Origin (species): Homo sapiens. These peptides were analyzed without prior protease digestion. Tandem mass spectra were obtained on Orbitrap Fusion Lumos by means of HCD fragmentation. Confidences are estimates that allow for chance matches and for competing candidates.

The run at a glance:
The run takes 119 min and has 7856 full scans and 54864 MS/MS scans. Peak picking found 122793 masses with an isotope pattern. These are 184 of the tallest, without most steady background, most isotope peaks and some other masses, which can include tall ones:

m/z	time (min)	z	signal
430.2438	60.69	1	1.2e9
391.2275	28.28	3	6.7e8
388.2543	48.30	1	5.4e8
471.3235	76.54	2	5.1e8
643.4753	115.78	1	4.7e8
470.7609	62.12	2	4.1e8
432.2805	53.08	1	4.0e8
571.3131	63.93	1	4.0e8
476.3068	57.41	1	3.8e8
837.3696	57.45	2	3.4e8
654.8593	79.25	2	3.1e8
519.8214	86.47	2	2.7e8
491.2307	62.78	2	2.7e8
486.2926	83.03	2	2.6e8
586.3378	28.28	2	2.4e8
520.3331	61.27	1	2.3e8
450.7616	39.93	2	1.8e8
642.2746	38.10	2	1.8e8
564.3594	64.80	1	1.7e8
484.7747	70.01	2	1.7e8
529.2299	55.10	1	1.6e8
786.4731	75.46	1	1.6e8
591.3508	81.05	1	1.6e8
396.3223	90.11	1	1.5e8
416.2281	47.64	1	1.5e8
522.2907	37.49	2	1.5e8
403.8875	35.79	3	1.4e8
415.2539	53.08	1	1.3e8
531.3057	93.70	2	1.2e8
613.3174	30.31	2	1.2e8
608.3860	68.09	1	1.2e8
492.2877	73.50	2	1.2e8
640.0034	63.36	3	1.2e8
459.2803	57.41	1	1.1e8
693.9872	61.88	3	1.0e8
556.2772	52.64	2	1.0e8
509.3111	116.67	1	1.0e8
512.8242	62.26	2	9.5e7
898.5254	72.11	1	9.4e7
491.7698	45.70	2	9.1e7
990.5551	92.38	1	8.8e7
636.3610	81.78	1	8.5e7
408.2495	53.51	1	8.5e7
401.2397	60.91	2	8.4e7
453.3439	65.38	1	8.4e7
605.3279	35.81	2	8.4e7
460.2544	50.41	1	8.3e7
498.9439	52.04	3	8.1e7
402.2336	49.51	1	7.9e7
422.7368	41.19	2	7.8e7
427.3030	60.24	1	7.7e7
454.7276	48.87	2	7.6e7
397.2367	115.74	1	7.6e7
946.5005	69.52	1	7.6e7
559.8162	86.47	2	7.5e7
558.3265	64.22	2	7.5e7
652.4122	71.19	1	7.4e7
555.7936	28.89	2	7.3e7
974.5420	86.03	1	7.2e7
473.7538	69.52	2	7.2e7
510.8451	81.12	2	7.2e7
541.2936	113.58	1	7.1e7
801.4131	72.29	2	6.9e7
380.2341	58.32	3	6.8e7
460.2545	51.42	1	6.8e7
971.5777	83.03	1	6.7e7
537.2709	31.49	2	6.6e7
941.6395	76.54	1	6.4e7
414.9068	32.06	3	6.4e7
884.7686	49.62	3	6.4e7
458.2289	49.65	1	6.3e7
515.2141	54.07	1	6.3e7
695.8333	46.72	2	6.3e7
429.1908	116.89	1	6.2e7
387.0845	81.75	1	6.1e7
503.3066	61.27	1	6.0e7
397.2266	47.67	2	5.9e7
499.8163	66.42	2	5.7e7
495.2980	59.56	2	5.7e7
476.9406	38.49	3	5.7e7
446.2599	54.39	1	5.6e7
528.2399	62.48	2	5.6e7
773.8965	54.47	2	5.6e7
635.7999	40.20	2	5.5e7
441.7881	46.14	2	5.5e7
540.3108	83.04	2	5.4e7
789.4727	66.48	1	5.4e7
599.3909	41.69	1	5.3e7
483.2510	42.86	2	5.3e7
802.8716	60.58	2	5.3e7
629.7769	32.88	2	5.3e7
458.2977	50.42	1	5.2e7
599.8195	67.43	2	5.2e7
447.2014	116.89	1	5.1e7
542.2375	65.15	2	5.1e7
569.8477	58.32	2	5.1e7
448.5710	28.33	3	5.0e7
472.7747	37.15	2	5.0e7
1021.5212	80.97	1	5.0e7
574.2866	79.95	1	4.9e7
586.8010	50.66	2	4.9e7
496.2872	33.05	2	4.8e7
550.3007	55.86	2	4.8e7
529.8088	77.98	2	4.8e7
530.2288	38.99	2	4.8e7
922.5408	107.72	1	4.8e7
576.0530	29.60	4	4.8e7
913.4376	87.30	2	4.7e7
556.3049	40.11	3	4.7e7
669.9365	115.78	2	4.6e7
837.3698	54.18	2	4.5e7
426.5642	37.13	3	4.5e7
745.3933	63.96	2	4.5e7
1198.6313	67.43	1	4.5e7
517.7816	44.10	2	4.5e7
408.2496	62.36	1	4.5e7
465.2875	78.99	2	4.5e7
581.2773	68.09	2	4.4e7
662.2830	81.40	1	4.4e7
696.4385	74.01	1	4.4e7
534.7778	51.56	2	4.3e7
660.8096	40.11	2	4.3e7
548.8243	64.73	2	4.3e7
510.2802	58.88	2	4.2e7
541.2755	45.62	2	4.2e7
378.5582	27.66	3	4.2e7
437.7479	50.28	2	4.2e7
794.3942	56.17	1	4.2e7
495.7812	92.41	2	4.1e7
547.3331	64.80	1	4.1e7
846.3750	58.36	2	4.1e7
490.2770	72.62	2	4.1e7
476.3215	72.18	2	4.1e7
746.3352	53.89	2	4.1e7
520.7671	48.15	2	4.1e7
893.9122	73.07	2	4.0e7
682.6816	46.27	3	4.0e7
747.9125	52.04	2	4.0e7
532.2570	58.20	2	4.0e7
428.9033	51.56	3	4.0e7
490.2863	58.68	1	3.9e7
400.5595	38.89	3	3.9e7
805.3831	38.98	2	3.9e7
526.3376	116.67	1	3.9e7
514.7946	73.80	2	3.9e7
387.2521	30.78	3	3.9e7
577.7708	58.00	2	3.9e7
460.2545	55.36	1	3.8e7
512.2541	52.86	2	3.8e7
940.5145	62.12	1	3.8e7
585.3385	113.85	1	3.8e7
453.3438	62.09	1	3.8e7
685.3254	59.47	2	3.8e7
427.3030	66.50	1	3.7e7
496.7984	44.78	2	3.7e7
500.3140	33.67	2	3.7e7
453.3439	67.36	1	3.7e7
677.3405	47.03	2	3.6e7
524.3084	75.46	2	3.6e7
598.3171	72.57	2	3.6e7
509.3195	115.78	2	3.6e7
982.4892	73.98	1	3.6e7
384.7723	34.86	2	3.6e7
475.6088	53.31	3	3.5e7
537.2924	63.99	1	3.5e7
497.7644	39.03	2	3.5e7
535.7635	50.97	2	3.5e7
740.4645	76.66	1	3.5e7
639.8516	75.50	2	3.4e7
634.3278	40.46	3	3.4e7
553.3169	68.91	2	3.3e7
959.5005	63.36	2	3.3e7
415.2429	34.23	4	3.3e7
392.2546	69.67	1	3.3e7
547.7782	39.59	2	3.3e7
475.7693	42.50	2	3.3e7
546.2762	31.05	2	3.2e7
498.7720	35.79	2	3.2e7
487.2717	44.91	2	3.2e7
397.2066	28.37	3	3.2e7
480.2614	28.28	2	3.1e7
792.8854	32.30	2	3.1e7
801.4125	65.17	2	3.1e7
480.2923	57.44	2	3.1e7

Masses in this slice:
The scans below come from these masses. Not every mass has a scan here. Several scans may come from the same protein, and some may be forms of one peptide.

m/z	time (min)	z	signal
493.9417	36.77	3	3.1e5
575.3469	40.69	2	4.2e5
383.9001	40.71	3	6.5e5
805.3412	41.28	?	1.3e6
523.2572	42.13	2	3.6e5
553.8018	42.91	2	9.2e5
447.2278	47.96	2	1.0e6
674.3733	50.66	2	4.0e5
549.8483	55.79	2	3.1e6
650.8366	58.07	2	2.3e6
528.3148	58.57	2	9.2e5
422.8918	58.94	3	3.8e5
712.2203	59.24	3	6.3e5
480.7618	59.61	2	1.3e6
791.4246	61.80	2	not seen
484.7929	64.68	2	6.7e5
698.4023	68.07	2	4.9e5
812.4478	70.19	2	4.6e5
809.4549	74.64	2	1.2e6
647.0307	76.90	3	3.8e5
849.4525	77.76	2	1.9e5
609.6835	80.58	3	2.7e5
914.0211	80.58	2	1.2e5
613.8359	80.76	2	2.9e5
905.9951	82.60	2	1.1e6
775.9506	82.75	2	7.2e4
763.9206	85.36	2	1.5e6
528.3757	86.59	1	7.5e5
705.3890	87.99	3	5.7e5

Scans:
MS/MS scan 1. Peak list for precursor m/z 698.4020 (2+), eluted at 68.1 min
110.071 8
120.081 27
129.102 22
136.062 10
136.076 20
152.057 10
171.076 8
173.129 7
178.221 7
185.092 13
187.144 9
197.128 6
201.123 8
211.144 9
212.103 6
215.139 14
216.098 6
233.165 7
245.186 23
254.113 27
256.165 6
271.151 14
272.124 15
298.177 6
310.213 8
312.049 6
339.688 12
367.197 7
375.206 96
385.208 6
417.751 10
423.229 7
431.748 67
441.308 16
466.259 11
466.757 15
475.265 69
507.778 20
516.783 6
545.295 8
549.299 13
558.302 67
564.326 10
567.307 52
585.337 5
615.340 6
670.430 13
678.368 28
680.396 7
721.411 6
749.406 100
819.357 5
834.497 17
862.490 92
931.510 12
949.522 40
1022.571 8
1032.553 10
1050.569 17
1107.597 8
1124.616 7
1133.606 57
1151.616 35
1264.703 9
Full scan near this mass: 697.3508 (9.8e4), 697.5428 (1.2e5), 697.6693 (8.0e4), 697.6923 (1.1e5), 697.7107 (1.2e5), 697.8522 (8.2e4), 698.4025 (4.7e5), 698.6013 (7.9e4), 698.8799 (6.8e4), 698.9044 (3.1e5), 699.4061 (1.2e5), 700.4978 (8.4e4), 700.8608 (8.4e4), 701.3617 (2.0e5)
Likeliest peptide: RNPPVNAISTTLL (prob. 99%)
Source protein: Peroxisomal bifunctional enzyme (EHHADH, Q08426)
Fragment ions: 749.41 is b7 | 375.21 is b7 2+ | 862.49 is b8 | 475.27 is b9 2+ | 431.75 is b8 2+ | 1133.61 is b11-H2O | 567.31 is b11-H2O 2+ | 949.52 is b9 | 1151.62 is b11 | 678.37 is b6 | 245.19 is y2 | 834.50 is a8 | 1050.57 is b10 | 271.15 is b2 | 215.14 is int. TL | 931.51 is b9-H2O | 339.69 is b6 2+ | 466.26 is b9-H2O 2+ | 1032.55 is b10-H2O | 564.33 is b5 | 1264.70 is b12 | 187.14 is int. TL-CO | 1022.57 is a10 | 201.12 is int. IS | 173.13 is int. IS-CO | 212.10 is int. NP | 516.78 is b10-H2O 2+ | 721.41 is a7 | 197.13 is int. PV

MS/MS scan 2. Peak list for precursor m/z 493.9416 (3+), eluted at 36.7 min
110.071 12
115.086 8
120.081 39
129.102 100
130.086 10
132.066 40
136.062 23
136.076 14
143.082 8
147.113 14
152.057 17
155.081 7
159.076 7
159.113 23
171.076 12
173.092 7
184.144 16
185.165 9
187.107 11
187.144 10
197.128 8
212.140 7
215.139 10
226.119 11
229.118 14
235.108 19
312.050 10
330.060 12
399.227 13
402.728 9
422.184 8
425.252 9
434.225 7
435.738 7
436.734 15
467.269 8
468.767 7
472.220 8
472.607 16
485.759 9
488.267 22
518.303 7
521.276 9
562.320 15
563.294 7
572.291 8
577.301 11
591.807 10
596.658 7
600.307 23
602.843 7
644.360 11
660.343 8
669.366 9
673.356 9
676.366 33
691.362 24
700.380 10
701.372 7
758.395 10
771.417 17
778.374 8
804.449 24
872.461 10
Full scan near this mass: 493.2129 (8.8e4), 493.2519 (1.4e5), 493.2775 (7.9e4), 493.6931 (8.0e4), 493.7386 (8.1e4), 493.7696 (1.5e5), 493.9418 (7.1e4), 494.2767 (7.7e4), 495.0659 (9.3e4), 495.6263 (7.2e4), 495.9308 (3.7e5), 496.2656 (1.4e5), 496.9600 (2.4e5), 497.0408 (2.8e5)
Likeliest peptide: KM[+15.9949]ITSVLEKEASK (prob. 99%)
Source protein: Peroxisomal bifunctional enzyme (EHHADH, Q08426)
Fragment ions: 129.10 is y1-H2O | 676.37 is b6 | 804.45 is y7 | 691.36 is y6 | 488.27 is parent-NH3 3+ | 472.61 is parent-CH4SO 3+ | 562.32 is y5 | 147.11 is y1 | 577.30 is b5 | 130.09 is y1-NH3 | 673.36 is y6-H2O | 402.73 is y7 2+ | 434.23 is y4 | 602.84 is y11 2+ | 212.14 is b2-CH4SO

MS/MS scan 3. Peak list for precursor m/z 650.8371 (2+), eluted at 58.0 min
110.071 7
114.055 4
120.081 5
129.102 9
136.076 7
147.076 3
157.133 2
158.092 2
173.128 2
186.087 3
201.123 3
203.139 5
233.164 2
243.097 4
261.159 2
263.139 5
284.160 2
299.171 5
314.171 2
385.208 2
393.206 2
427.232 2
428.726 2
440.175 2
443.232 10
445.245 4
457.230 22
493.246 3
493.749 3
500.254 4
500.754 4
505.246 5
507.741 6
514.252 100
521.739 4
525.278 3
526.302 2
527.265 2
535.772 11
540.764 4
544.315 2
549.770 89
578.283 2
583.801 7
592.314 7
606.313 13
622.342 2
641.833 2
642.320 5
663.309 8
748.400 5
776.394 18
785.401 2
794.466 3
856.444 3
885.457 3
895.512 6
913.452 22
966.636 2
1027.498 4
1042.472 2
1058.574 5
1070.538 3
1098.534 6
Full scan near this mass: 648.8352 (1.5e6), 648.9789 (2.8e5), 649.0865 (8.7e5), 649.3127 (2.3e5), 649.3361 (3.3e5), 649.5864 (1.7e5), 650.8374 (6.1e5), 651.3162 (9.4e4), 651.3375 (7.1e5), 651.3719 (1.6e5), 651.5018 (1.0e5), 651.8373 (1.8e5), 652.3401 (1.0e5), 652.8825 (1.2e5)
Likeliest peptide: [+42.0106]-AEYTRLHNALA (prob. 99%)
Source protein: Peroxisomal bifunctional enzyme (EHHADH, Q08426)
Fragment ions: 514.25 is b8 2+ | 549.77 is b9 2+ | 913.45 is b7 | 457.23 is b7 2+ | 776.39 is b6 | 606.31 is b10 2+ | 663.31 is b5 | 136.08 is immonium Y | 110.07 is immonium H | 1098.53 is b9 | 895.51 is y8 | 1058.57 is y9 | 748.40 is a6 | 642.32 is parent-NH3 2+ | 299.17 is int. NAL | 203.14 is y2 | 505.25 is b8-H2O 2+ | 243.10 is b2 | 114.06 is b1 | 1027.50 is b8 | 540.76 is b9-H2O 2+ | 186.09 is int. NA | 525.28 is y5 | 885.46 is a7 | 794.47 is y7 | 1070.54 is a9 | 158.09 is int. NA-CO | 641.83 is parent-H2O 2+

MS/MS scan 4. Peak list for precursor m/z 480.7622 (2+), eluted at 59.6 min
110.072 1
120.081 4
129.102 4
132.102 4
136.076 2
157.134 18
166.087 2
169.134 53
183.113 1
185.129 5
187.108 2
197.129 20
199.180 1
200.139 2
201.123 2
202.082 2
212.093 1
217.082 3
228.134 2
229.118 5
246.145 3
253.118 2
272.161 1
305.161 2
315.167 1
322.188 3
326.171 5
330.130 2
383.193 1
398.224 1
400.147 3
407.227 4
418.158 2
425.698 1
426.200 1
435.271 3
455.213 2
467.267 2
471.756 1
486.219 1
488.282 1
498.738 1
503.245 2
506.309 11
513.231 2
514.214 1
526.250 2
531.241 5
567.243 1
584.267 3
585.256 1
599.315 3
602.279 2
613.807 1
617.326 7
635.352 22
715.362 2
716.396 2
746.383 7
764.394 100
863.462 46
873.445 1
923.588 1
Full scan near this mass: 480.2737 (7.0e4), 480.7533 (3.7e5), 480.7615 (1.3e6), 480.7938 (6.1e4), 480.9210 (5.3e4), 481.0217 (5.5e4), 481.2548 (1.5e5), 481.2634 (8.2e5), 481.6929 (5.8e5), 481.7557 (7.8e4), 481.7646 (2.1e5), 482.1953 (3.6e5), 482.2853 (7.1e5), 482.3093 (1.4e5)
Likeliest peptide: PVEEAIRF (prob. 99%)
Source protein: Peroxisomal bifunctional enzyme (EHHADH, Q08426)
Fragment ions: 764.39 is y6 | 169.13 is a2 | 863.46 is y7 | 635.35 is y5 | 197.13 is b2 | 157.13 is int. AI-CO | 506.31 is y4 | 746.38 is y6-H2O | 185.13 is int. AI | 326.17 is b3 | 229.12 is int. VE | 120.08 is immonium F | 322.19 is y2 | 435.27 is y3 | 305.16 is y2-NH3 | 526.25 is b5 | 166.09 is y1 | 455.21 is b4 | 201.12 is int. VE-CO | 330.13 is int. EEA | 398.22 is b7 2+ | 471.76 is parent-H2O 2+

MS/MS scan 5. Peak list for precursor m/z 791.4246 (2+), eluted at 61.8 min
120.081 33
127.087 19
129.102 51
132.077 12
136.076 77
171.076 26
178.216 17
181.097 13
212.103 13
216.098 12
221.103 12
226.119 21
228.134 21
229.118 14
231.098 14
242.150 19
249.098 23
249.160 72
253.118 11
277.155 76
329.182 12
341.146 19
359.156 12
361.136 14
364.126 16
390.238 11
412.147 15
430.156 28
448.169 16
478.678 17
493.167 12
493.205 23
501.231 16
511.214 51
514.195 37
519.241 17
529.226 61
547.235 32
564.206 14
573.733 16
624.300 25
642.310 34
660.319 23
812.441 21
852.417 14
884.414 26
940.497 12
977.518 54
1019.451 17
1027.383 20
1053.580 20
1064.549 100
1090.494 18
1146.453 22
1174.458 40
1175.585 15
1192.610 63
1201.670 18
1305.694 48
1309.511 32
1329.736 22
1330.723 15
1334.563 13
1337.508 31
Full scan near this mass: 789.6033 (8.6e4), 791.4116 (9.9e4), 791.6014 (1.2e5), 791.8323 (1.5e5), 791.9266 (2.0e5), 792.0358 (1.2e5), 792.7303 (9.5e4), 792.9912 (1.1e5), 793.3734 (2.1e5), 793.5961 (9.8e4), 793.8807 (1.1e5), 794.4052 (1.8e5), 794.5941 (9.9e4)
Likeliest peptide: YLLQSGQARALQYA (prob. 90%)
Source protein: Peroxisomal bifunctional enzyme (EHHADH, Q08426)
Fragment ions: 1064.55 is y10 | 136.08 is immonium Y | 277.16 is b2 | 249.16 is a2 | 1192.61 is y11 | 977.52 is y9 | 1305.69 is y12 | 1329.74 is b12 | 1201.67 is b11 | 1175.59 is y11-NH3 | 329.18 is int. LQS | 390.24 is b3 | 253.12 is y2

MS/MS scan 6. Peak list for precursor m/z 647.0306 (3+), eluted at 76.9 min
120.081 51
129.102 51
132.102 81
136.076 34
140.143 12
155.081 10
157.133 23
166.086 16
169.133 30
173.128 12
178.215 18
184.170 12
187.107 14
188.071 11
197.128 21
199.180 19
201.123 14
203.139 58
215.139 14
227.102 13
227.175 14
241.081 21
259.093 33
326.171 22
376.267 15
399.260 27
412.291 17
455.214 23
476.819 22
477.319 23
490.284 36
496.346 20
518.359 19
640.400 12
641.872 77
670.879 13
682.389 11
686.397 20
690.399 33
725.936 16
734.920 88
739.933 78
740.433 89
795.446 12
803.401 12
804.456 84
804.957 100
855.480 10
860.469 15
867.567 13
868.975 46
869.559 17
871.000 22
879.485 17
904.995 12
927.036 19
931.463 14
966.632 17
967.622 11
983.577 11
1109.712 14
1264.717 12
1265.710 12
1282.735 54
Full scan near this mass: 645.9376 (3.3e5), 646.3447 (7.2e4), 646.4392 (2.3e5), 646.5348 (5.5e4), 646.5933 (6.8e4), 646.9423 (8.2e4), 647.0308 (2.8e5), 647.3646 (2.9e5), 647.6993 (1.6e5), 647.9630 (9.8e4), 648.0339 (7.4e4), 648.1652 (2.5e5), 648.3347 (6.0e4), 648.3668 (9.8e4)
Likeliest peptide: KLGILDKVVNSDPVEEAI (prob. 99%)
Source protein: Peroxisomal bifunctional enzyme (EHHADH, Q08426)
Fragment ions: 804.96 is b15 2+ M+1 | 740.43 is b14 2+ M+1 | 804.46 is b15 2+ | 132.10 is y1 | 739.93 is b14 2+ | 641.87 is b12 2+ | 203.14 is y2 | 1282.74 is b12 | 868.98 is b16 2+ | 690.40 is b13 2+ | 455.21 is int. PVEE | 326.17 is int. PVE | 966.63 is b9 | 412.29 is b4 | 860.47 is b16-NH3 2+ | 867.57 is b8 | 795.45 is b15-H2O 2+ | 1265.71 is b12-NH3 | 1264.72 is b12-H2O | 640.40 is b6

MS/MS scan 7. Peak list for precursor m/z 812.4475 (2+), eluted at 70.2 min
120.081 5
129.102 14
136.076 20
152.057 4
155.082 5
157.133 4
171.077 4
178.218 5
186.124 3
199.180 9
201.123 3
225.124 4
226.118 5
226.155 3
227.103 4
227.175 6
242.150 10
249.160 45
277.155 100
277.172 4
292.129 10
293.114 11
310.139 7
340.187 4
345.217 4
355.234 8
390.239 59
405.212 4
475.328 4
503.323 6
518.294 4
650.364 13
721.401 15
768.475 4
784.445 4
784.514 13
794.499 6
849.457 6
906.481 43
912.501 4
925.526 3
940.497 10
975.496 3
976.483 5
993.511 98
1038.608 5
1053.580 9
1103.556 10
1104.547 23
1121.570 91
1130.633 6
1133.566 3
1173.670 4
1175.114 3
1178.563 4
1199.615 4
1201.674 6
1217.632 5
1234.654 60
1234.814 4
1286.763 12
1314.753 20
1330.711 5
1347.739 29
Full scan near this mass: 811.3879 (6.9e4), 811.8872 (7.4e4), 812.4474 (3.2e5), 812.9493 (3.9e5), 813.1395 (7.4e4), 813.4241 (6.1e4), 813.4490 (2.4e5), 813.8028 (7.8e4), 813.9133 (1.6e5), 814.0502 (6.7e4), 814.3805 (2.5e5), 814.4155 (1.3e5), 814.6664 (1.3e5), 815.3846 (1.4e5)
Likeliest peptide: LYLLQSGQARALQY (prob. 99%)
Source protein: Peroxisomal bifunctional enzyme (EHHADH, Q08426)
Fragment ions: 277.16 is b2 | 993.51 is y9 | 1121.57 is y10 | 1234.65 is y11 | 390.24 is b3 | 249.16 is a2 | 906.48 is y8 | 1347.74 is y12 | 1104.55 is y10-NH3 | 136.08 is immonium Y | 1314.75 is b12 | 721.40 is y6 | 650.36 is y5 | 1286.76 is a12 | 293.11 is y2-NH3 | 1103.56 is y10-H2O | 292.13 is y2-H2O | 242.15 is int. LQ | 199.18 is int. LL-CO | 355.23 is int. LLQ | 310.14 is y2 | 1201.67 is b11 | 503.32 is b4 | 849.46 is y7 | 227.18 is int. LL | 1130.63 is b10 | 976.48 is y9-NH3 | 1217.63 is y11-NH3 | 1330.71 is y12-NH3 | 405.21 is y3-H2O | 475.33 is a4 | 1173.67 is a11 | 518.29 is int. YLLQ | 975.50 is y9-H2O

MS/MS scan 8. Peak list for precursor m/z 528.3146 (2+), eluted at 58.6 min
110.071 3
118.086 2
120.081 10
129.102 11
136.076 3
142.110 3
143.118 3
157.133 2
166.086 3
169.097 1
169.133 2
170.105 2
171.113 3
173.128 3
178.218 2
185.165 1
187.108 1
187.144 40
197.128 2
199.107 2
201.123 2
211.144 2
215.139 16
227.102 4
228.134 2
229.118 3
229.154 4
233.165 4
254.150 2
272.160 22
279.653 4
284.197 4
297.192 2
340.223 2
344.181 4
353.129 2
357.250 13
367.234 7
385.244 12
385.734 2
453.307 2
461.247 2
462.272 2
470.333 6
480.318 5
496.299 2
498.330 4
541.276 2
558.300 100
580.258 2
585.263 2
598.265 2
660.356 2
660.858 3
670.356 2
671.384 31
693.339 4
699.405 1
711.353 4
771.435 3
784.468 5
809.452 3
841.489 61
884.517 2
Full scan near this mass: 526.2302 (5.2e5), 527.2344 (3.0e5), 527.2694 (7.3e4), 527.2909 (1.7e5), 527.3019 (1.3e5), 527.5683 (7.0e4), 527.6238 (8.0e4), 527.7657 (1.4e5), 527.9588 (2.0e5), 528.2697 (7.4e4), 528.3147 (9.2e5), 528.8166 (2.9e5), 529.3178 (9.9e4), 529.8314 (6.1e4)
Likeliest peptide: TLGLLPGARGT (prob. 99%)
Source protein: Peroxisomal bifunctional enzyme (EHHADH, Q08426)
Fragment ions: 558.30 is y6 | 841.49 is y9 | 187.14 is a2 | 671.38 is y7 | 272.16 is b3 | 215.14 is b2 | 357.25 is a4 | 385.24 is b4 | 367.23 is b4-H2O | 470.33 is a5 | 784.47 is y8 | 480.32 is b5-H2O | 498.33 is b5 | 284.20 is int. LGL | 279.65 is y6 2+ | 143.12 is int. LG-CO | 171.11 is int. LG | 461.25 is y5 | 197.13 is b2-H2O | 541.28 is y6-NH3 | 254.15 is b3-H2O | 211.14 is int. LP

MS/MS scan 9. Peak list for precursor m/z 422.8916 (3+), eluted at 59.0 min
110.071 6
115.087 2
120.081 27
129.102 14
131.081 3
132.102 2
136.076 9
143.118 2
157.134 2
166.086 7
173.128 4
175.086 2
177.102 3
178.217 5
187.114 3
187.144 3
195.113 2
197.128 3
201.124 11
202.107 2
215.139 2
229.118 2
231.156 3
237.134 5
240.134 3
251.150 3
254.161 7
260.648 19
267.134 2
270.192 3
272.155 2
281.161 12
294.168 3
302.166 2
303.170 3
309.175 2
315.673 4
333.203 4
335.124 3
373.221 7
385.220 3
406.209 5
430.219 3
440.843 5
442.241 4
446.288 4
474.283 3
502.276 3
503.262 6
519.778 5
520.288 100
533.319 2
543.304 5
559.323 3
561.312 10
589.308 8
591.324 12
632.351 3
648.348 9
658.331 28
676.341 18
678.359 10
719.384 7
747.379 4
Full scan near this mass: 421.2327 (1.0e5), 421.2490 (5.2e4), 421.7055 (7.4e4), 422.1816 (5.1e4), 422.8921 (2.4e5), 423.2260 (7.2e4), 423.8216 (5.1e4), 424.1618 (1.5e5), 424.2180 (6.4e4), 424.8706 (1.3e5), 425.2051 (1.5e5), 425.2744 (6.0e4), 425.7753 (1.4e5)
Likeliest peptide: DIRGFSAPRTF (prob. 99%)
Source protein: Peroxisomal bifunctional enzyme (EHHADH, Q08426)
Fragment ions: 520.29 is y4 | 658.33 is b6-H2O | 120.08 is immonium F | 260.65 is y4 2+ | 676.34 is b6 | 591.32 is y5 | 201.12 is a2 | 561.31 is a5 | 678.36 is y6 | 648.35 is a6 | 589.31 is b5 | 166.09 is y1 | 719.38 is a7 | 254.16 is int. PR | 503.26 is y4-NH3 | 406.21 is y3-NH3 | 519.78 is y9 2+ | 442.24 is b4 | 747.38 is b7 | 474.28 is int. IRGF | 270.19 is int. IR | 385.22 is b3 | 502.28 is y4-H2O | 229.12 is b2 | 267.13 is y2

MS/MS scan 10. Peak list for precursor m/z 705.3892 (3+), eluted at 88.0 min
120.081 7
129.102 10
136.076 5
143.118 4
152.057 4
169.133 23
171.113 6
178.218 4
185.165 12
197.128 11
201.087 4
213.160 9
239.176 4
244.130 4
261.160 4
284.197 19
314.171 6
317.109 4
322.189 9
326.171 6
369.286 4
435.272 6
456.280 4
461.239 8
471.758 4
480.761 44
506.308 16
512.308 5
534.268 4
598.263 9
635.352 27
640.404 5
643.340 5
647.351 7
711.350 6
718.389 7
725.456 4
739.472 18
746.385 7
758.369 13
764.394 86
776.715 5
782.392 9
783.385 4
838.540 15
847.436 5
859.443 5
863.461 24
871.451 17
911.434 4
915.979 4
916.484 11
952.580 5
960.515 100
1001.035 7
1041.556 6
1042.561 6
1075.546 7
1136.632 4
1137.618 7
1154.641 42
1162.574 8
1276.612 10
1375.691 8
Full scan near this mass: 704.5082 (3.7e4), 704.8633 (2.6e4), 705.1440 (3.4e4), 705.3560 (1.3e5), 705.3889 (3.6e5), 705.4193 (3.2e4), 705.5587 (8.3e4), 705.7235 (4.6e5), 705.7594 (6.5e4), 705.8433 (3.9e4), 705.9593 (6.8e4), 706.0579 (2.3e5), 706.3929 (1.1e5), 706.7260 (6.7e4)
Relative to scan 4, this peptide measures about 1153.64 Da heavier. Recurring here: scan 4's y2, y3, y4, y5, y6 and y7.
Likeliest peptide: LGILDKVVNSDPVEEAIRF (prob. 99%)
Source protein: Peroxisomal bifunctional enzyme (EHHADH, Q08426)
Fragment ions: 960.52 is y8 | 764.39 is y6 | 480.76 is y8 2+ | 1154.64 is b11 | 635.35 is y5 | 863.46 is y7 | 169.13 is int. PV-CO | 284.20 is b3 | 739.47 is b7 | 506.31 is y4 | 838.54 is b8 | 197.13 is int. PV | 1276.61 is y11 | 322.19 is y2 | 1162.57 is y10 | 1375.69 is y12 | 1137.62 is b11-NH3 | 746.39 is y6-H2O | 1001.04 is y18 2+ | 1075.55 is y9 | 120.08 is immonium F | 435.27 is y3 | 171.11 is b2 | 326.17 is int. PVE | 314.17 is int. EAI | 859.44 is y15 2+ | 952.58 is b9 | 640.40 is b6 | 512.31 is b5 | 471.76 is y8-H2O 2+ | 143.12 is a2 | 201.09 is int. EA | 456.28 is int. LDKV | 915.98 is y16 2+ | 244.13 is int. DK | 1136.63 is b11-H2O | 317.11 is int. NSD

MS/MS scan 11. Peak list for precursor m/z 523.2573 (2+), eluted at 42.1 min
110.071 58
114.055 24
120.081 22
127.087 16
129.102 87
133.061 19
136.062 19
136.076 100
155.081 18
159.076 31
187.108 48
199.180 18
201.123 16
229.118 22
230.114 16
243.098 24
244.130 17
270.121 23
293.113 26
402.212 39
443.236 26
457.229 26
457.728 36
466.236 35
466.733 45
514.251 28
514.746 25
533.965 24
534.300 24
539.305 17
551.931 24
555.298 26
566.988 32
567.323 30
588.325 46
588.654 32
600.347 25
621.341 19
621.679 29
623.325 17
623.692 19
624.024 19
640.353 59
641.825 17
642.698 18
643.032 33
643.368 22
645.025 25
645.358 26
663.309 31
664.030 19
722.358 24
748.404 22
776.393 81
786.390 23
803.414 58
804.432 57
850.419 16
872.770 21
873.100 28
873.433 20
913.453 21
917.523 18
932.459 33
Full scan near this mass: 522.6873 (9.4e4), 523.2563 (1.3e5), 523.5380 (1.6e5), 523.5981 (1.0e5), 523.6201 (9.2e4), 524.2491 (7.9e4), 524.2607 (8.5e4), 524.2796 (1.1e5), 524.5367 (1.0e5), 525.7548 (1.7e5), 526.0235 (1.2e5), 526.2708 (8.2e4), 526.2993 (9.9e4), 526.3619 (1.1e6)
Against scan 3, this peptide measures about 255.16 Da lighter. Shared peaks include scan 3's b1, b2, b5, b6, b7 and b7 2+. Moved by the same mass: that scan's y5 to 270.12 (y2 here), y7 to 539.31 (y4 here), y8 to 640.35 (y5 here), y9 to 803.41 (y6 here).
Likeliest peptide: [+42.0106]-AEYTRLHN (prob. 99%)
Source protein: Peroxisomal bifunctional enzyme (EHHADH, Q08426)
Fragment ions: 136.08 is immonium Y | 776.39 is b6 | 640.35 is y5 | 110.07 is immonium H | 803.41 is y6 | 466.73 is y7 2+ | 402.21 is y6 2+ | 457.73 is y7-H2O 2+ | 932.46 is y7 | 663.31 is b5 | 514.25 is parent-H2O 2+ | 457.23 is b7 2+ | 293.11 is int. EY | 514.75 is parent-NH3 2+ | 243.10 is b2 | 534.30 is int. YTRL | 114.06 is b1 | 270.12 is y2 | 786.39 is y6-NH3 | 748.40 is a6 | 913.45 is b7 | 133.06 is y1 | 623.33 is y5-NH3 | 539.31 is y4

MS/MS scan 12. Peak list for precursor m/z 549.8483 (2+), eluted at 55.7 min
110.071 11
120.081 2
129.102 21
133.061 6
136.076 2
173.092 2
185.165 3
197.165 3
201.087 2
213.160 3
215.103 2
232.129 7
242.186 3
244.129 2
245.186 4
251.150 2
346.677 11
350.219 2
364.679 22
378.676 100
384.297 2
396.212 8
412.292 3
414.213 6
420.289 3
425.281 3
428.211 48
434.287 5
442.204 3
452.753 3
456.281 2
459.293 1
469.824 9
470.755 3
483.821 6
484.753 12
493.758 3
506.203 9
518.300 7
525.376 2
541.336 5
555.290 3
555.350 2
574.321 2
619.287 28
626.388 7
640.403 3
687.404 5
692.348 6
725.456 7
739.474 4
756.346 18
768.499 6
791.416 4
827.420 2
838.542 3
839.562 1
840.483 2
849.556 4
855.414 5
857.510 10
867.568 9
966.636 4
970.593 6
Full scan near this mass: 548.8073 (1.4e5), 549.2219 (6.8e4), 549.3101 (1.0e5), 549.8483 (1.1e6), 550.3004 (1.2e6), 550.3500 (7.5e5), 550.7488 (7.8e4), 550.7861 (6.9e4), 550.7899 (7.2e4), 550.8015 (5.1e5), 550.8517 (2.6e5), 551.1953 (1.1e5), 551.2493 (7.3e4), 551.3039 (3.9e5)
Relative to scan 6, the neutral mass is about 840.39 Da lighter. Shared peaks include scan 6's b4, b6, b8 and b9.
Likeliest peptide: KLGILDKVVN (prob. 99%)
Source protein: Peroxisomal bifunctional enzyme (EHHADH, Q08426)
Fragment ions: 857.51 is y8 | 867.57 is b8 | 232.13 is y2 | 133.06 is y1 | 483.82 is b9 2+ | 970.59 is y9 | 768.50 is b7 | 541.34 is parent-NH3 2+ | 434.29 is b8 2+ | 687.40 is y6 | 966.64 is b9 | 849.56 is b8-H2O | 640.40 is b6 | 425.28 is b8-H2O 2+ | 242.19 is b2 | 412.29 is b4 | 574.32 is y5 | 384.30 is a4 | 215.10 is y2-NH3 | 840.48 is y8-NH3 | 525.38 is b5 | 459.29 is y4

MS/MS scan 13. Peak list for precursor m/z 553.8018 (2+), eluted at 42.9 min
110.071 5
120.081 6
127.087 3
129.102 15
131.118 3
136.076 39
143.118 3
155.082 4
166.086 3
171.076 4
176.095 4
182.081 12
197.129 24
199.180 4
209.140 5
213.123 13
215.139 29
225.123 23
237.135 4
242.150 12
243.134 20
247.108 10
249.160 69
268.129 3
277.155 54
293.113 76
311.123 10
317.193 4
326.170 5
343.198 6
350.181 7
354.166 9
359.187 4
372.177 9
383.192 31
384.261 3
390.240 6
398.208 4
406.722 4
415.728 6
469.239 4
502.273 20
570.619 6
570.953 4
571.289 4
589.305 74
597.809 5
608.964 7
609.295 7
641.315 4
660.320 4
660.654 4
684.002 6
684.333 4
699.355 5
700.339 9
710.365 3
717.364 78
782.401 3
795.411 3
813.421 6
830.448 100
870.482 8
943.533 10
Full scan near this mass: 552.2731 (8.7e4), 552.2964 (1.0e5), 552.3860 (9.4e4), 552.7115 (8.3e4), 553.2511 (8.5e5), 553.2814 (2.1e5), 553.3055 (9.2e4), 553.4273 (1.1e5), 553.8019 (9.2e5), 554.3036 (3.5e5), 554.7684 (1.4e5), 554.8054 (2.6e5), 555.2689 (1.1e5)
Relative to scan 5, this peptide measures about 475.25 Da lighter. Shared peaks include scan 5's b2 and b3. Moved by the same mass: scan 5's y9 to 502.27 (y5 here), y10 to 589.31 (y6 here), y11 to 717.36 (y7 here), y12 to 830.45 (y8 here).
Likeliest peptide: YLLQSGQARA (prob. 99%)
Source protein: Peroxisomal bifunctional enzyme (EHHADH, Q08426)
Fragment ions: 830.45 is y8 | 717.36 is y7 | 589.31 is y6 | 249.16 is a2 | 277.16 is b2 | 136.08 is immonium Y | 502.27 is y5 | 242.15 is int. LQ | 943.53 is y9 | 700.34 is y7-NH3 | 350.18 is y7-H2O 2+ | 813.42 is y8-NH3 | 415.73 is y8 2+ | 390.24 is b3 | 699.36 is y7-H2O | 317.19 is y3 | 571.29 is y6-H2O | 406.72 is y8-H2O 2+ | 359.19 is y7 2+

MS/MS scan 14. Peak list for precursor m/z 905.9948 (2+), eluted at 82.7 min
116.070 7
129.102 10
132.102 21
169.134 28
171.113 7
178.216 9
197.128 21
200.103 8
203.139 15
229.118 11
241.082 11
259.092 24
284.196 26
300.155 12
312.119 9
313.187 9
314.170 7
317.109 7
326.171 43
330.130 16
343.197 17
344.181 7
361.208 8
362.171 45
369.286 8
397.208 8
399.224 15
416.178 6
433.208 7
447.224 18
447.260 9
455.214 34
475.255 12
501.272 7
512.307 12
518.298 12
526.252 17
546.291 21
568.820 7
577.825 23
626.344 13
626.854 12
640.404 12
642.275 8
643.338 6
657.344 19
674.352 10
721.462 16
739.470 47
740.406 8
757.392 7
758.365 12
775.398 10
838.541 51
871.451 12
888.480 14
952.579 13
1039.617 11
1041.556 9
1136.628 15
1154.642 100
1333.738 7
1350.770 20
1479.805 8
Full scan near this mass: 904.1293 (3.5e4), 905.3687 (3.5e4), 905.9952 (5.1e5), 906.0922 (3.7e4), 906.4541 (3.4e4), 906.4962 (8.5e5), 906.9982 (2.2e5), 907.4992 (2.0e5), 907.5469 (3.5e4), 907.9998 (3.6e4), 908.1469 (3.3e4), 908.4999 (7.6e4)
Relative to scan 6, the neutral mass is about 128.09 Da lighter. Recurring here: that scan's y1 and y2. Moved by the same mass: that scan's b4 to 284.20 (b3 here), b6 to 512.31 (b5 here), b8 to 739.47 (b7 here), b9 to 838.54 (b8 here), b12 to 1154.64 (b11 here).
Likeliest peptide: LGILDKVVNSDPVEEAI (prob. 99%)
Source protein: Peroxisomal bifunctional enzyme (EHHADH, Q08426)
Fragment ions: 1154.64 is b11 | 838.54 is b8 | 739.47 is b7 | 326.17 is int. PVE | 455.21 is int. PVEE | 169.13 is int. PV-CO | 284.20 is b3 | 259.09 is int. EE | 577.83 is b11 2+ | 197.13 is int. PV | 132.10 is y1 | 1350.77 is b13 | 657.34 is y6 | 343.20 is int. DKV | 526.25 is int. PVEEA | 330.13 is int. EEA | 721.46 is b7-H2O | 399.22 is int. GILD | 203.14 is y2 | 1136.63 is b11-H2O | 626.34 is b12 2+ | 952.58 is b9 | 640.40 is b6 | 512.31 is b5 | 229.12 is int. LD | 241.08 is int. EE-H2O | 1039.62 is b10 | 313.19 is int. VVN | 312.12 is int. EEA-H2O | 1479.81 is b14 | 740.41 is b14 2+ | 171.11 is b2 | 568.82 is b11-H2O 2+ | 317.11 is int. NSD | 1333.74 is b13-NH3 | 314.17 is y3-H2O | 416.18 is int. VNSD

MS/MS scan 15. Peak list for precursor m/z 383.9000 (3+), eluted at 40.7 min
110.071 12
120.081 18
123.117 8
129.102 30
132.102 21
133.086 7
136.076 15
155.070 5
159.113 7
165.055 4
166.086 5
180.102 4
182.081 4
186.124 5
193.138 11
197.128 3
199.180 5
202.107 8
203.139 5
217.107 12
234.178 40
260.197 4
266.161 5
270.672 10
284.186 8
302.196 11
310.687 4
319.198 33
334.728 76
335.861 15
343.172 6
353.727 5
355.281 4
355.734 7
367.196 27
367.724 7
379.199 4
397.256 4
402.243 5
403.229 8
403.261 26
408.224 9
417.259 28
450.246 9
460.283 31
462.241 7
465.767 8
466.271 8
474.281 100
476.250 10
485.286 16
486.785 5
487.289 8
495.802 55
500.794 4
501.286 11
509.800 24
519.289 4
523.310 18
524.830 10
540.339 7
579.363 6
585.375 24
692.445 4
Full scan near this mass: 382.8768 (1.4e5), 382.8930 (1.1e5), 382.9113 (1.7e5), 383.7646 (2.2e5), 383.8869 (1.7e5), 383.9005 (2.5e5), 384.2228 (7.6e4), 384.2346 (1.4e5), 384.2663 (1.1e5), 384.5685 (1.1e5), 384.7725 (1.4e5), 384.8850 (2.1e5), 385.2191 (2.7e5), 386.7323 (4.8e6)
Likeliest peptide: RLRNPPVNAI (prob. 99%)
Source protein: Peroxisomal bifunctional enzyme (EHHADH, Q08426)
Fragment ions: 474.28 is b8 2+ | 319.20 is b5 2+ | 417.26 is b7 2+ | 509.80 is b9 2+ | 132.10 is y1 | 523.31 is b4-NH3 | 501.29 is b9-NH3 2+ | 270.67 is b4 2+ | 408.22 is int. NPPV | 466.27 is b8-NH3 2+ M+1 | 465.77 is b8-NH3 2+ | 367.72 is b6 2+ | 540.34 is b4 | 203.14 is y2 | 310.69 is b5-NH3 2+ | 500.79 is b9-H2O 2+

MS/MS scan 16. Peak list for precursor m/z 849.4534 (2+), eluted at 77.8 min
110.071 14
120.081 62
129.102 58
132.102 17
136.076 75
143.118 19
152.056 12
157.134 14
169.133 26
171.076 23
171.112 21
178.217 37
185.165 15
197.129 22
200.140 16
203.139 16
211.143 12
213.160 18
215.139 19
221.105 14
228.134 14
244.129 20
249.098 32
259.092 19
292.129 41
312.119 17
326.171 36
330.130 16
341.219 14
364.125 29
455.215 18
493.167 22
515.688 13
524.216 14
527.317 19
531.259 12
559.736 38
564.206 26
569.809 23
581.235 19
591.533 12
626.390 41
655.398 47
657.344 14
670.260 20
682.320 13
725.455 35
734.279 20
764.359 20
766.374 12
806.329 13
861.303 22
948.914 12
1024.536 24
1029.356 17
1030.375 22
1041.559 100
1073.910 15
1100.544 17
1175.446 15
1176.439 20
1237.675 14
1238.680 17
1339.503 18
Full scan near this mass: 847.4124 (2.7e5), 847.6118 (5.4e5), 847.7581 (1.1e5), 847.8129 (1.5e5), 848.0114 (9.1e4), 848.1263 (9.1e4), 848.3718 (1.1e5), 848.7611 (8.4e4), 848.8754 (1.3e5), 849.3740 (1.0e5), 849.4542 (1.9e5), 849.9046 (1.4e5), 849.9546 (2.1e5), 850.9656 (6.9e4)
Relative to scan 14, this peptide measures about 113.08 Da lighter. The peaks in common include scan 14's y1, y2 and y6. Moved by the same mass: scan 14's b3 to 171.11 (b2 here), b6 to 527.32 (b5 here), b7 to 626.39 (b6 here), b8 to 725.46 (b7 here), b11 to 1041.56 (b10 here).
Likeliest peptide: GILDKVVNSDPVEEAI (prob. 99%)
Source protein: Peroxisomal bifunctional enzyme (EHHADH, Q08426)
Fragment ions: 1041.56 is b10 | 626.39 is b6 | 326.17 is int. PVE | 725.46 is b7 | 1024.54 is b10-NH3 | 569.81 is b11 2+ | 171.11 is b2 | 143.12 is a2 | 527.32 is b5 | 455.22 is int. PVEE | 312.12 is int. EEA-H2O | 132.10 is y1 | 1238.68 is b12 M+1 | 330.13 is int. EEA | 203.14 is y2 | 1237.68 is b12 | 657.34 is y6

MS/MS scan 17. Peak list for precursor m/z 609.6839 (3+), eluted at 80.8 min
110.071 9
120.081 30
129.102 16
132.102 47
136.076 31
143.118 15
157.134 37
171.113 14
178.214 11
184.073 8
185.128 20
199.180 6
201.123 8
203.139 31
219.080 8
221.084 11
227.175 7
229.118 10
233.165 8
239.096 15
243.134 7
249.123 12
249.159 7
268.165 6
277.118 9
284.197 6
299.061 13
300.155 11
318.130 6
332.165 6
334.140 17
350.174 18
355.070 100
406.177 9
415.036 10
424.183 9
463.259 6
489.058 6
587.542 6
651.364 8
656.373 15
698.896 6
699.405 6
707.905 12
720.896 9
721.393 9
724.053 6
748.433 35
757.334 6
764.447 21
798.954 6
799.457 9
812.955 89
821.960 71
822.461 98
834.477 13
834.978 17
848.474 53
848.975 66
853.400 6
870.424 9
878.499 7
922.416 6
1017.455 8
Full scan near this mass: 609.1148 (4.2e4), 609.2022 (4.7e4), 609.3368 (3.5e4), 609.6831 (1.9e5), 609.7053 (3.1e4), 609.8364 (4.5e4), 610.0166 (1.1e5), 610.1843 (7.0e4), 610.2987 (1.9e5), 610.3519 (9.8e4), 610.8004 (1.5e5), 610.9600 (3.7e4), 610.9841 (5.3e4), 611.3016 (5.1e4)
Likeliest peptide: ALDLITSGRRILADEAL (prob. 99%)
Source protein: Peroxisomal bifunctional enzyme (EHHADH, Q08426)
Fragment ions: 822.46 is y15 2+ M+1 | 812.96 is b15 2+ | 821.96 is y15 2+ | 848.98 is b16 2+ M+1 | 848.47 is b16 2+ | 132.10 is y1 | 157.13 is a2 | 748.43 is b14 2+ | 203.14 is y2 | 764.45 is y14 2+ | 185.13 is b2 | 707.91 is y13 2+ | 300.16 is b3 | 651.36 is y12 2+ | 878.50 is y16 2+ | 699.41 is y13-H2O 2+ M+1 | 698.90 is y13-H2O 2+

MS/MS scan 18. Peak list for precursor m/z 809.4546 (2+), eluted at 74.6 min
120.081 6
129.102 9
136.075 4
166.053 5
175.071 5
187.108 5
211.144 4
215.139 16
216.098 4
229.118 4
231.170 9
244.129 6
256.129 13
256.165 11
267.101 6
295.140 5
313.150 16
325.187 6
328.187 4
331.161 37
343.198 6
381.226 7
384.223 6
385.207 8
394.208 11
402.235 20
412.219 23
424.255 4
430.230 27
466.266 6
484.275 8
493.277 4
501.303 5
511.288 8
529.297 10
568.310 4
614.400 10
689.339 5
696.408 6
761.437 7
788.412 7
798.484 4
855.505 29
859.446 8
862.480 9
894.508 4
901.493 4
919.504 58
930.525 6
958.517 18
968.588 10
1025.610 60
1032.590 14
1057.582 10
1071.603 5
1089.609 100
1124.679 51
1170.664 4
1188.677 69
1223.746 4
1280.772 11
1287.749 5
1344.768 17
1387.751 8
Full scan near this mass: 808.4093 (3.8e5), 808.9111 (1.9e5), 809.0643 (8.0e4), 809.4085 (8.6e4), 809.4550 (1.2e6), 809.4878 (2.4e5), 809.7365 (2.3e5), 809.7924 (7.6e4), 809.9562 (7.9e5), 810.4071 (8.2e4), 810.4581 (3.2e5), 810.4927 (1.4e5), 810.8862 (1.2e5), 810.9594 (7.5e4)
Likeliest peptide: SSVGVVGLGTM[+15.9949]GRGIVI (prob. 99%)
Source protein: Peroxisomal bifunctional enzyme (EHHADH, Q08426)
Fragment ions: 1089.61 is y11 | 1188.68 is y12 | 1025.61 is y11-CH4SO | 919.50 is y9 | 1124.68 is y12-CH4SO | 331.16 is b4 | 855.51 is y9-CH4SO | 430.23 is b5 | 412.22 is b5-H2O | 402.24 is a5 | 1344.77 is y14 | 313.15 is b4-H2O | 1032.59 is y10 | 256.13 is b3-H2O | 1280.77 is y14-CH4SO | 256.17 is int. VGV | 614.40 is y6 | 529.30 is b6 | 968.59 is y10-CH4SO | 862.48 is y8 | 231.17 is y2 | 511.29 is b6-H2O | 761.44 is y7 | 244.13 is int. SVG | 343.20 is int. SVGV | 1287.75 is y13 | 501.30 is a6 | 1071.60 is y11-H2O | 175.07 is b2 | 187.11 is int. SV | 901.49 is y9-H2O | 1170.66 is y12-H2O | 568.31 is b7-H2O | 798.48 is y8-CH4SO | 1223.75 is y13-CH4SO

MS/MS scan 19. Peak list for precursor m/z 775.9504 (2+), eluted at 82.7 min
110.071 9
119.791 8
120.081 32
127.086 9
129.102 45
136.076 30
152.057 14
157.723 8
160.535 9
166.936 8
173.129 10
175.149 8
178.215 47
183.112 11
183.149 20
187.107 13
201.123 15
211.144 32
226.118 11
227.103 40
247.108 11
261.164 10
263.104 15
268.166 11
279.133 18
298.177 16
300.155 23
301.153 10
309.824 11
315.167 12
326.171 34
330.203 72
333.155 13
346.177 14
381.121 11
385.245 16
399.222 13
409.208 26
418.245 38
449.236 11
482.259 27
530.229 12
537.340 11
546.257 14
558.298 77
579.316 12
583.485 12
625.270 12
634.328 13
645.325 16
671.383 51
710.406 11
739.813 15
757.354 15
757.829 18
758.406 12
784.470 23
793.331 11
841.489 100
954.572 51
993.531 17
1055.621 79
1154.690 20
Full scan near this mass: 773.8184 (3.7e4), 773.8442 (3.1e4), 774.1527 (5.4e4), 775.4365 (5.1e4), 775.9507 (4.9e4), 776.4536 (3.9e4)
Against scan 8, the neutral mass is about 495.27 Da heavier. Shared peaks include that scan's y6, y7, y8 and y9. Moved by the same mass: scan 8's b2 to 710.41 (b7 here).
Likeliest peptide: GLPEVTLGLLPGARGT (prob. 99%)
Source protein: Peroxisomal bifunctional enzyme (EHHADH, Q08426)
Fragment ions: 841.49 is y9 | 1055.62 is y11 | 558.30 is y6 | 671.38 is y7 | 954.57 is y10 | 326.17 is int. PEV | 784.47 is y8 | 1154.69 is y12 | 385.25 is int. TLGL | 579.32 is b6-H2O | 710.41 is b7 | 226.12 is int. PGA | 268.17 is b3

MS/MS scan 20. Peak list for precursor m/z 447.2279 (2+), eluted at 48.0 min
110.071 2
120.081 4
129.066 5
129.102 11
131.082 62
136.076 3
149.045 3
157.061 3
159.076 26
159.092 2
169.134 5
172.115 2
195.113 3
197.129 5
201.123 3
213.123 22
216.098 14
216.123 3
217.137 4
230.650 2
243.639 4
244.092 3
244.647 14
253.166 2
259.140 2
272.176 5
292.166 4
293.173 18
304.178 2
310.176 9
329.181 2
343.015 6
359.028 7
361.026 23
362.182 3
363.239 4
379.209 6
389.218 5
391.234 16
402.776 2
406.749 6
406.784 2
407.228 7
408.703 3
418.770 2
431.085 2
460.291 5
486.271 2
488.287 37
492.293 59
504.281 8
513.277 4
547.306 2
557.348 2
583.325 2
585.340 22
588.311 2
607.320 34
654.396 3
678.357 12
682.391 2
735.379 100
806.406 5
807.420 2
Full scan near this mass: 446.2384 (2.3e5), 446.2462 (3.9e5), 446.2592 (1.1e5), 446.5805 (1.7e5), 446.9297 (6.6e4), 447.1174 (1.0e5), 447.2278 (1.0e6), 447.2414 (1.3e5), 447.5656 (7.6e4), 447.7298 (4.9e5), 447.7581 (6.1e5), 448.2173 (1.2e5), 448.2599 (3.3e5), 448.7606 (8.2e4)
Likeliest peptide: SAGADIRGF (prob. 99%)
Source protein: Peroxisomal bifunctional enzyme (EHHADH, Q08426)
Fragment ions: 735.38 is y7 | 131.08 is a2 | 492.29 is y4 | 607.32 is y5 | 159.08 is b2 | 216.10 is b3 | 678.36 is y6 | 379.21 is y3 | 129.07 is int. AG | 120.08 is immonium F | 244.09 is int. GAD | 362.18 is y3-NH3

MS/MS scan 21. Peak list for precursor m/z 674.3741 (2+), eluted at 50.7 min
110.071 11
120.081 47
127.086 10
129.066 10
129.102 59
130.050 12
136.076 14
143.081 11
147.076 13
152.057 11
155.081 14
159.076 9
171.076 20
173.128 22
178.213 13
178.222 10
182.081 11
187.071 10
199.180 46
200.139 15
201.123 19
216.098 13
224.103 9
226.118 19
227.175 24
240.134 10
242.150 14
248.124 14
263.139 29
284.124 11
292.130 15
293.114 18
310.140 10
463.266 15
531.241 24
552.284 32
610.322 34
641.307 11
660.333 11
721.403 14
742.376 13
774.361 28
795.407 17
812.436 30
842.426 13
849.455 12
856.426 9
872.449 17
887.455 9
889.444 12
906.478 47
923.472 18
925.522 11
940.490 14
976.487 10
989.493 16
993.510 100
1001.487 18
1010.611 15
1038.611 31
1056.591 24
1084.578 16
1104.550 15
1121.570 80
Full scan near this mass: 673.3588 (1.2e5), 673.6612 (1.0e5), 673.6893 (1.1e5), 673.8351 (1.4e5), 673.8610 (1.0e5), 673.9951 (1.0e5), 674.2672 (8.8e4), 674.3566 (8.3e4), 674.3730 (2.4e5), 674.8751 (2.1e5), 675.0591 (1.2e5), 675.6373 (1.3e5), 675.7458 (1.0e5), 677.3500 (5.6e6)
Compared with scan 7, this peptide measures about 276.15 Da lighter. Shared peaks include scan 7's y2, y6, y7, y8, y9 and y10. Moved by the same mass: that scan's b4 to 227.18 (b2 here), b11 to 925.52 (b9 here), b12 to 1038.61 (b10 here).
Likeliest peptide: LLQSGQARALQY (prob. 99%)
Source protein: Peroxisomal bifunctional enzyme (EHHADH, Q08426)
Fragment ions: 993.51 is y9 | 1121.57 is y10 | 906.48 is y8 | 199.18 is a2 | 610.32 is b6-NH3 | 552.28 is y10-H2O 2+ | 1038.61 is b10 | 227.18 is b2 | 293.11 is y2-NH3 | 1104.55 is y10-NH3 | 1010.61 is a10 | 463.27 is b9 2+ | 292.13 is y2-H2O | 721.40 is y6 | 242.15 is int. LQ | 136.08 is immonium Y | 216.10 is int. QS | 849.46 is y7 | 889.44 is y8-NH3 | 925.52 is b9 | 182.08 is y1 | 310.14 is y2 | 976.49 is y9-NH3

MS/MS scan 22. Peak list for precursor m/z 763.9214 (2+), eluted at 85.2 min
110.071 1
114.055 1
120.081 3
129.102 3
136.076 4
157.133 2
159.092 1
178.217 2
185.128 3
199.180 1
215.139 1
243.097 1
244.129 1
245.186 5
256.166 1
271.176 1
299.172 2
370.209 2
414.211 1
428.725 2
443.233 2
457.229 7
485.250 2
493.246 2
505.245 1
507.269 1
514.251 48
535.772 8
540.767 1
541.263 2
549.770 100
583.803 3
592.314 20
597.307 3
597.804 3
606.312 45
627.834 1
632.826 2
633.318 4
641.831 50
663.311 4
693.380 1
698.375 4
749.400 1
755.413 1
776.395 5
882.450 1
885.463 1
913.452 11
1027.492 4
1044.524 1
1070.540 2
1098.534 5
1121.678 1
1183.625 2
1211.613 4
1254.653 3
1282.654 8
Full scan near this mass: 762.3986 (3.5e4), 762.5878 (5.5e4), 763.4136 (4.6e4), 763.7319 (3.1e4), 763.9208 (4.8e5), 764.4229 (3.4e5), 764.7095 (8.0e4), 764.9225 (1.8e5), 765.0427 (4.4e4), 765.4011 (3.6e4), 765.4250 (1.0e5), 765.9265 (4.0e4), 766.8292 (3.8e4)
Compared with scan 3, this peptide measures about 226.17 Da heavier. Recurring here: that scan's b6, b7, b7 2+, b8, b8 2+, b9, b9 2+ and b10 2+. Moved by the same mass: scan 3's y8 to 1121.68 (y10 here).
Likeliest peptide: [+42.0106]-AEYTRLHNALALI (prob. 99%)
Source protein: Peroxisomal bifunctional enzyme (EHHADH, Q08426)
Fragment ions: 549.77 is b9 2+ | 641.83 is b11 2+ | 514.25 is b8 2+ | 606.31 is b10 2+ | 913.45 is b7 | 1282.65 is b11 | 457.23 is b7 2+ | 776.40 is b6 | 1098.53 is b9 | 245.19 is y2 | 698.38 is b12 2+ | 1211.61 is b10 | 633.32 is b11-NH3 2+ | 663.31 is b5 | 136.08 is immonium Y | 1027.49 is b8 | 185.13 is int. AL | 597.80 is b10-NH3 2+ | 597.31 is b10-H2O 2+ | 1254.65 is a11 | 1183.63 is a10 | 541.26 is b9-NH3 2+ | 632.83 is b11-H2O 2+ | 157.13 is int. AL-CO | 370.21 is int. NALA | 1070.54 is a9 | 299.17 is int. NAL | 110.07 is immonium H | 540.77 is b9-H2O 2+ | 243.10 is b2 | 114.06 is b1 | 755.41 is parent-NH3 2+ | 256.17 is int. ALA | 1121.68 is y10 | 885.46 is a7 | 505.25 is b8-H2O 2+

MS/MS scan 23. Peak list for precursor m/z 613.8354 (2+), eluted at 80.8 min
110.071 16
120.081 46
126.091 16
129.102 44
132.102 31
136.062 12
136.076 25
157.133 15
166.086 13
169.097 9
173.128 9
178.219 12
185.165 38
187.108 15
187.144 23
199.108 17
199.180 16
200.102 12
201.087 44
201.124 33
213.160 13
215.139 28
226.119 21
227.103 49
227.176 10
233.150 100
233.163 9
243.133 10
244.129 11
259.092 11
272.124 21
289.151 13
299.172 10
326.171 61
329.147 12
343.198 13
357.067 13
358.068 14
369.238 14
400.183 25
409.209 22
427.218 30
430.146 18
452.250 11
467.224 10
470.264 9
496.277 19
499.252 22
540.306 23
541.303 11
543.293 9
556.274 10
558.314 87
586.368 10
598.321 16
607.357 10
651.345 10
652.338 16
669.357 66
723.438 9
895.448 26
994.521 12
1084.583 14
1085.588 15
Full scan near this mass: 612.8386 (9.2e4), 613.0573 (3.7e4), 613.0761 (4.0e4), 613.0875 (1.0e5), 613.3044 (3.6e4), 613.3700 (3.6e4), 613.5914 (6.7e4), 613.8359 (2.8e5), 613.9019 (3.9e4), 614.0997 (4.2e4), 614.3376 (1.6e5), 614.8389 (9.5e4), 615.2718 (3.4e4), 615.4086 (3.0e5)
Likeliest peptide: AEAQVGLPEVTL (prob. 99%)
Source protein: Peroxisomal bifunctional enzyme (EHHADH, Q08426)
Fragment ions: 233.15 is y2 | 558.31 is y5 | 669.36 is b7 | 326.17 is int. PEV | 201.09 is b2 | 132.10 is y1 | 427.22 is int. PEVT | 215.14 is y2-H2O | 895.45 is b9 | 400.18 is b4 | 540.31 is y5-H2O | 499.25 is b5 | 272.12 is b3 | 994.52 is b10 | 329.15 is int. EAQ | 244.13 is a3 | 651.35 is b7-H2O | 299.17 is int. AQV | 556.27 is b6

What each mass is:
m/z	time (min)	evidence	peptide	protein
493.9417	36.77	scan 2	KM[+15.9949]ITSVLEKEASK	EHHADH
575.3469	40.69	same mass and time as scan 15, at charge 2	RLRNPPVNAI	EHHADH
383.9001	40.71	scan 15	RLRNPPVNAI	EHHADH
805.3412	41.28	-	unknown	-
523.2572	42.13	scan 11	[+42.0106]-AEYTRLHN	EHHADH
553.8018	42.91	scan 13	YLLQSGQARA	EHHADH
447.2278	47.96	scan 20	SAGADIRGF	EHHADH
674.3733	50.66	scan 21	LLQSGQARALQY	EHHADH
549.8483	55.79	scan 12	KLGILDKVVN	EHHADH
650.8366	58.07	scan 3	[+42.0106]-AEYTRLHNALA	EHHADH
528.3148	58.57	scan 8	TLGLLPGARGT	EHHADH
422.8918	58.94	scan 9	DIRGFSAPRTF	EHHADH
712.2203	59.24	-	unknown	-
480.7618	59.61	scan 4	PVEEAIRF	EHHADH
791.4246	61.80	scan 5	YLLQSGQARALQYA	EHHADH
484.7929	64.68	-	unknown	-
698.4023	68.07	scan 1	RNPPVNAISTTLL	EHHADH
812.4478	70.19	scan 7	LYLLQSGQARALQY	EHHADH
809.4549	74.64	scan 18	SSVGVVGLGTM[+15.9949]GRGIVI	EHHADH
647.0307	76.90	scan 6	KLGILDKVVNSDPVEEAI	EHHADH
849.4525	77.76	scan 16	GILDKVVNSDPVEEAI	EHHADH
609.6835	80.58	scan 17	ALDLITSGRRILADEAL	EHHADH
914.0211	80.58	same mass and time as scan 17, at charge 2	ALDLITSGRRILADEAL	EHHADH
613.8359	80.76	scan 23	AEAQVGLPEVTL	EHHADH
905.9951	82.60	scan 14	LGILDKVVNSDPVEEAI	EHHADH
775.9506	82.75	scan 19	GLPEVTLGLLPGARGT	EHHADH
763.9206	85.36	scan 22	[+42.0106]-AEYTRLHNALALI	EHHADH
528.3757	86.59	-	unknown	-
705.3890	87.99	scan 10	LGILDKVVNSDPVEEAIRF	EHHADH

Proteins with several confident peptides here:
- Scans 1, 2, 3, 4, 5, 6, 7, 8, 9, 10, 11, 12, 13, 14, 15, 16, 17, 18, 19, 20, 21, 22 and 23: 23 peptides of Peroxisomal bifunctional enzyme (EHHADH, Q08426). These scans cover residues 2-29, 58-72, 116-136, 148-184, 257-271, 298-314 and 338-350 of its 723 residues.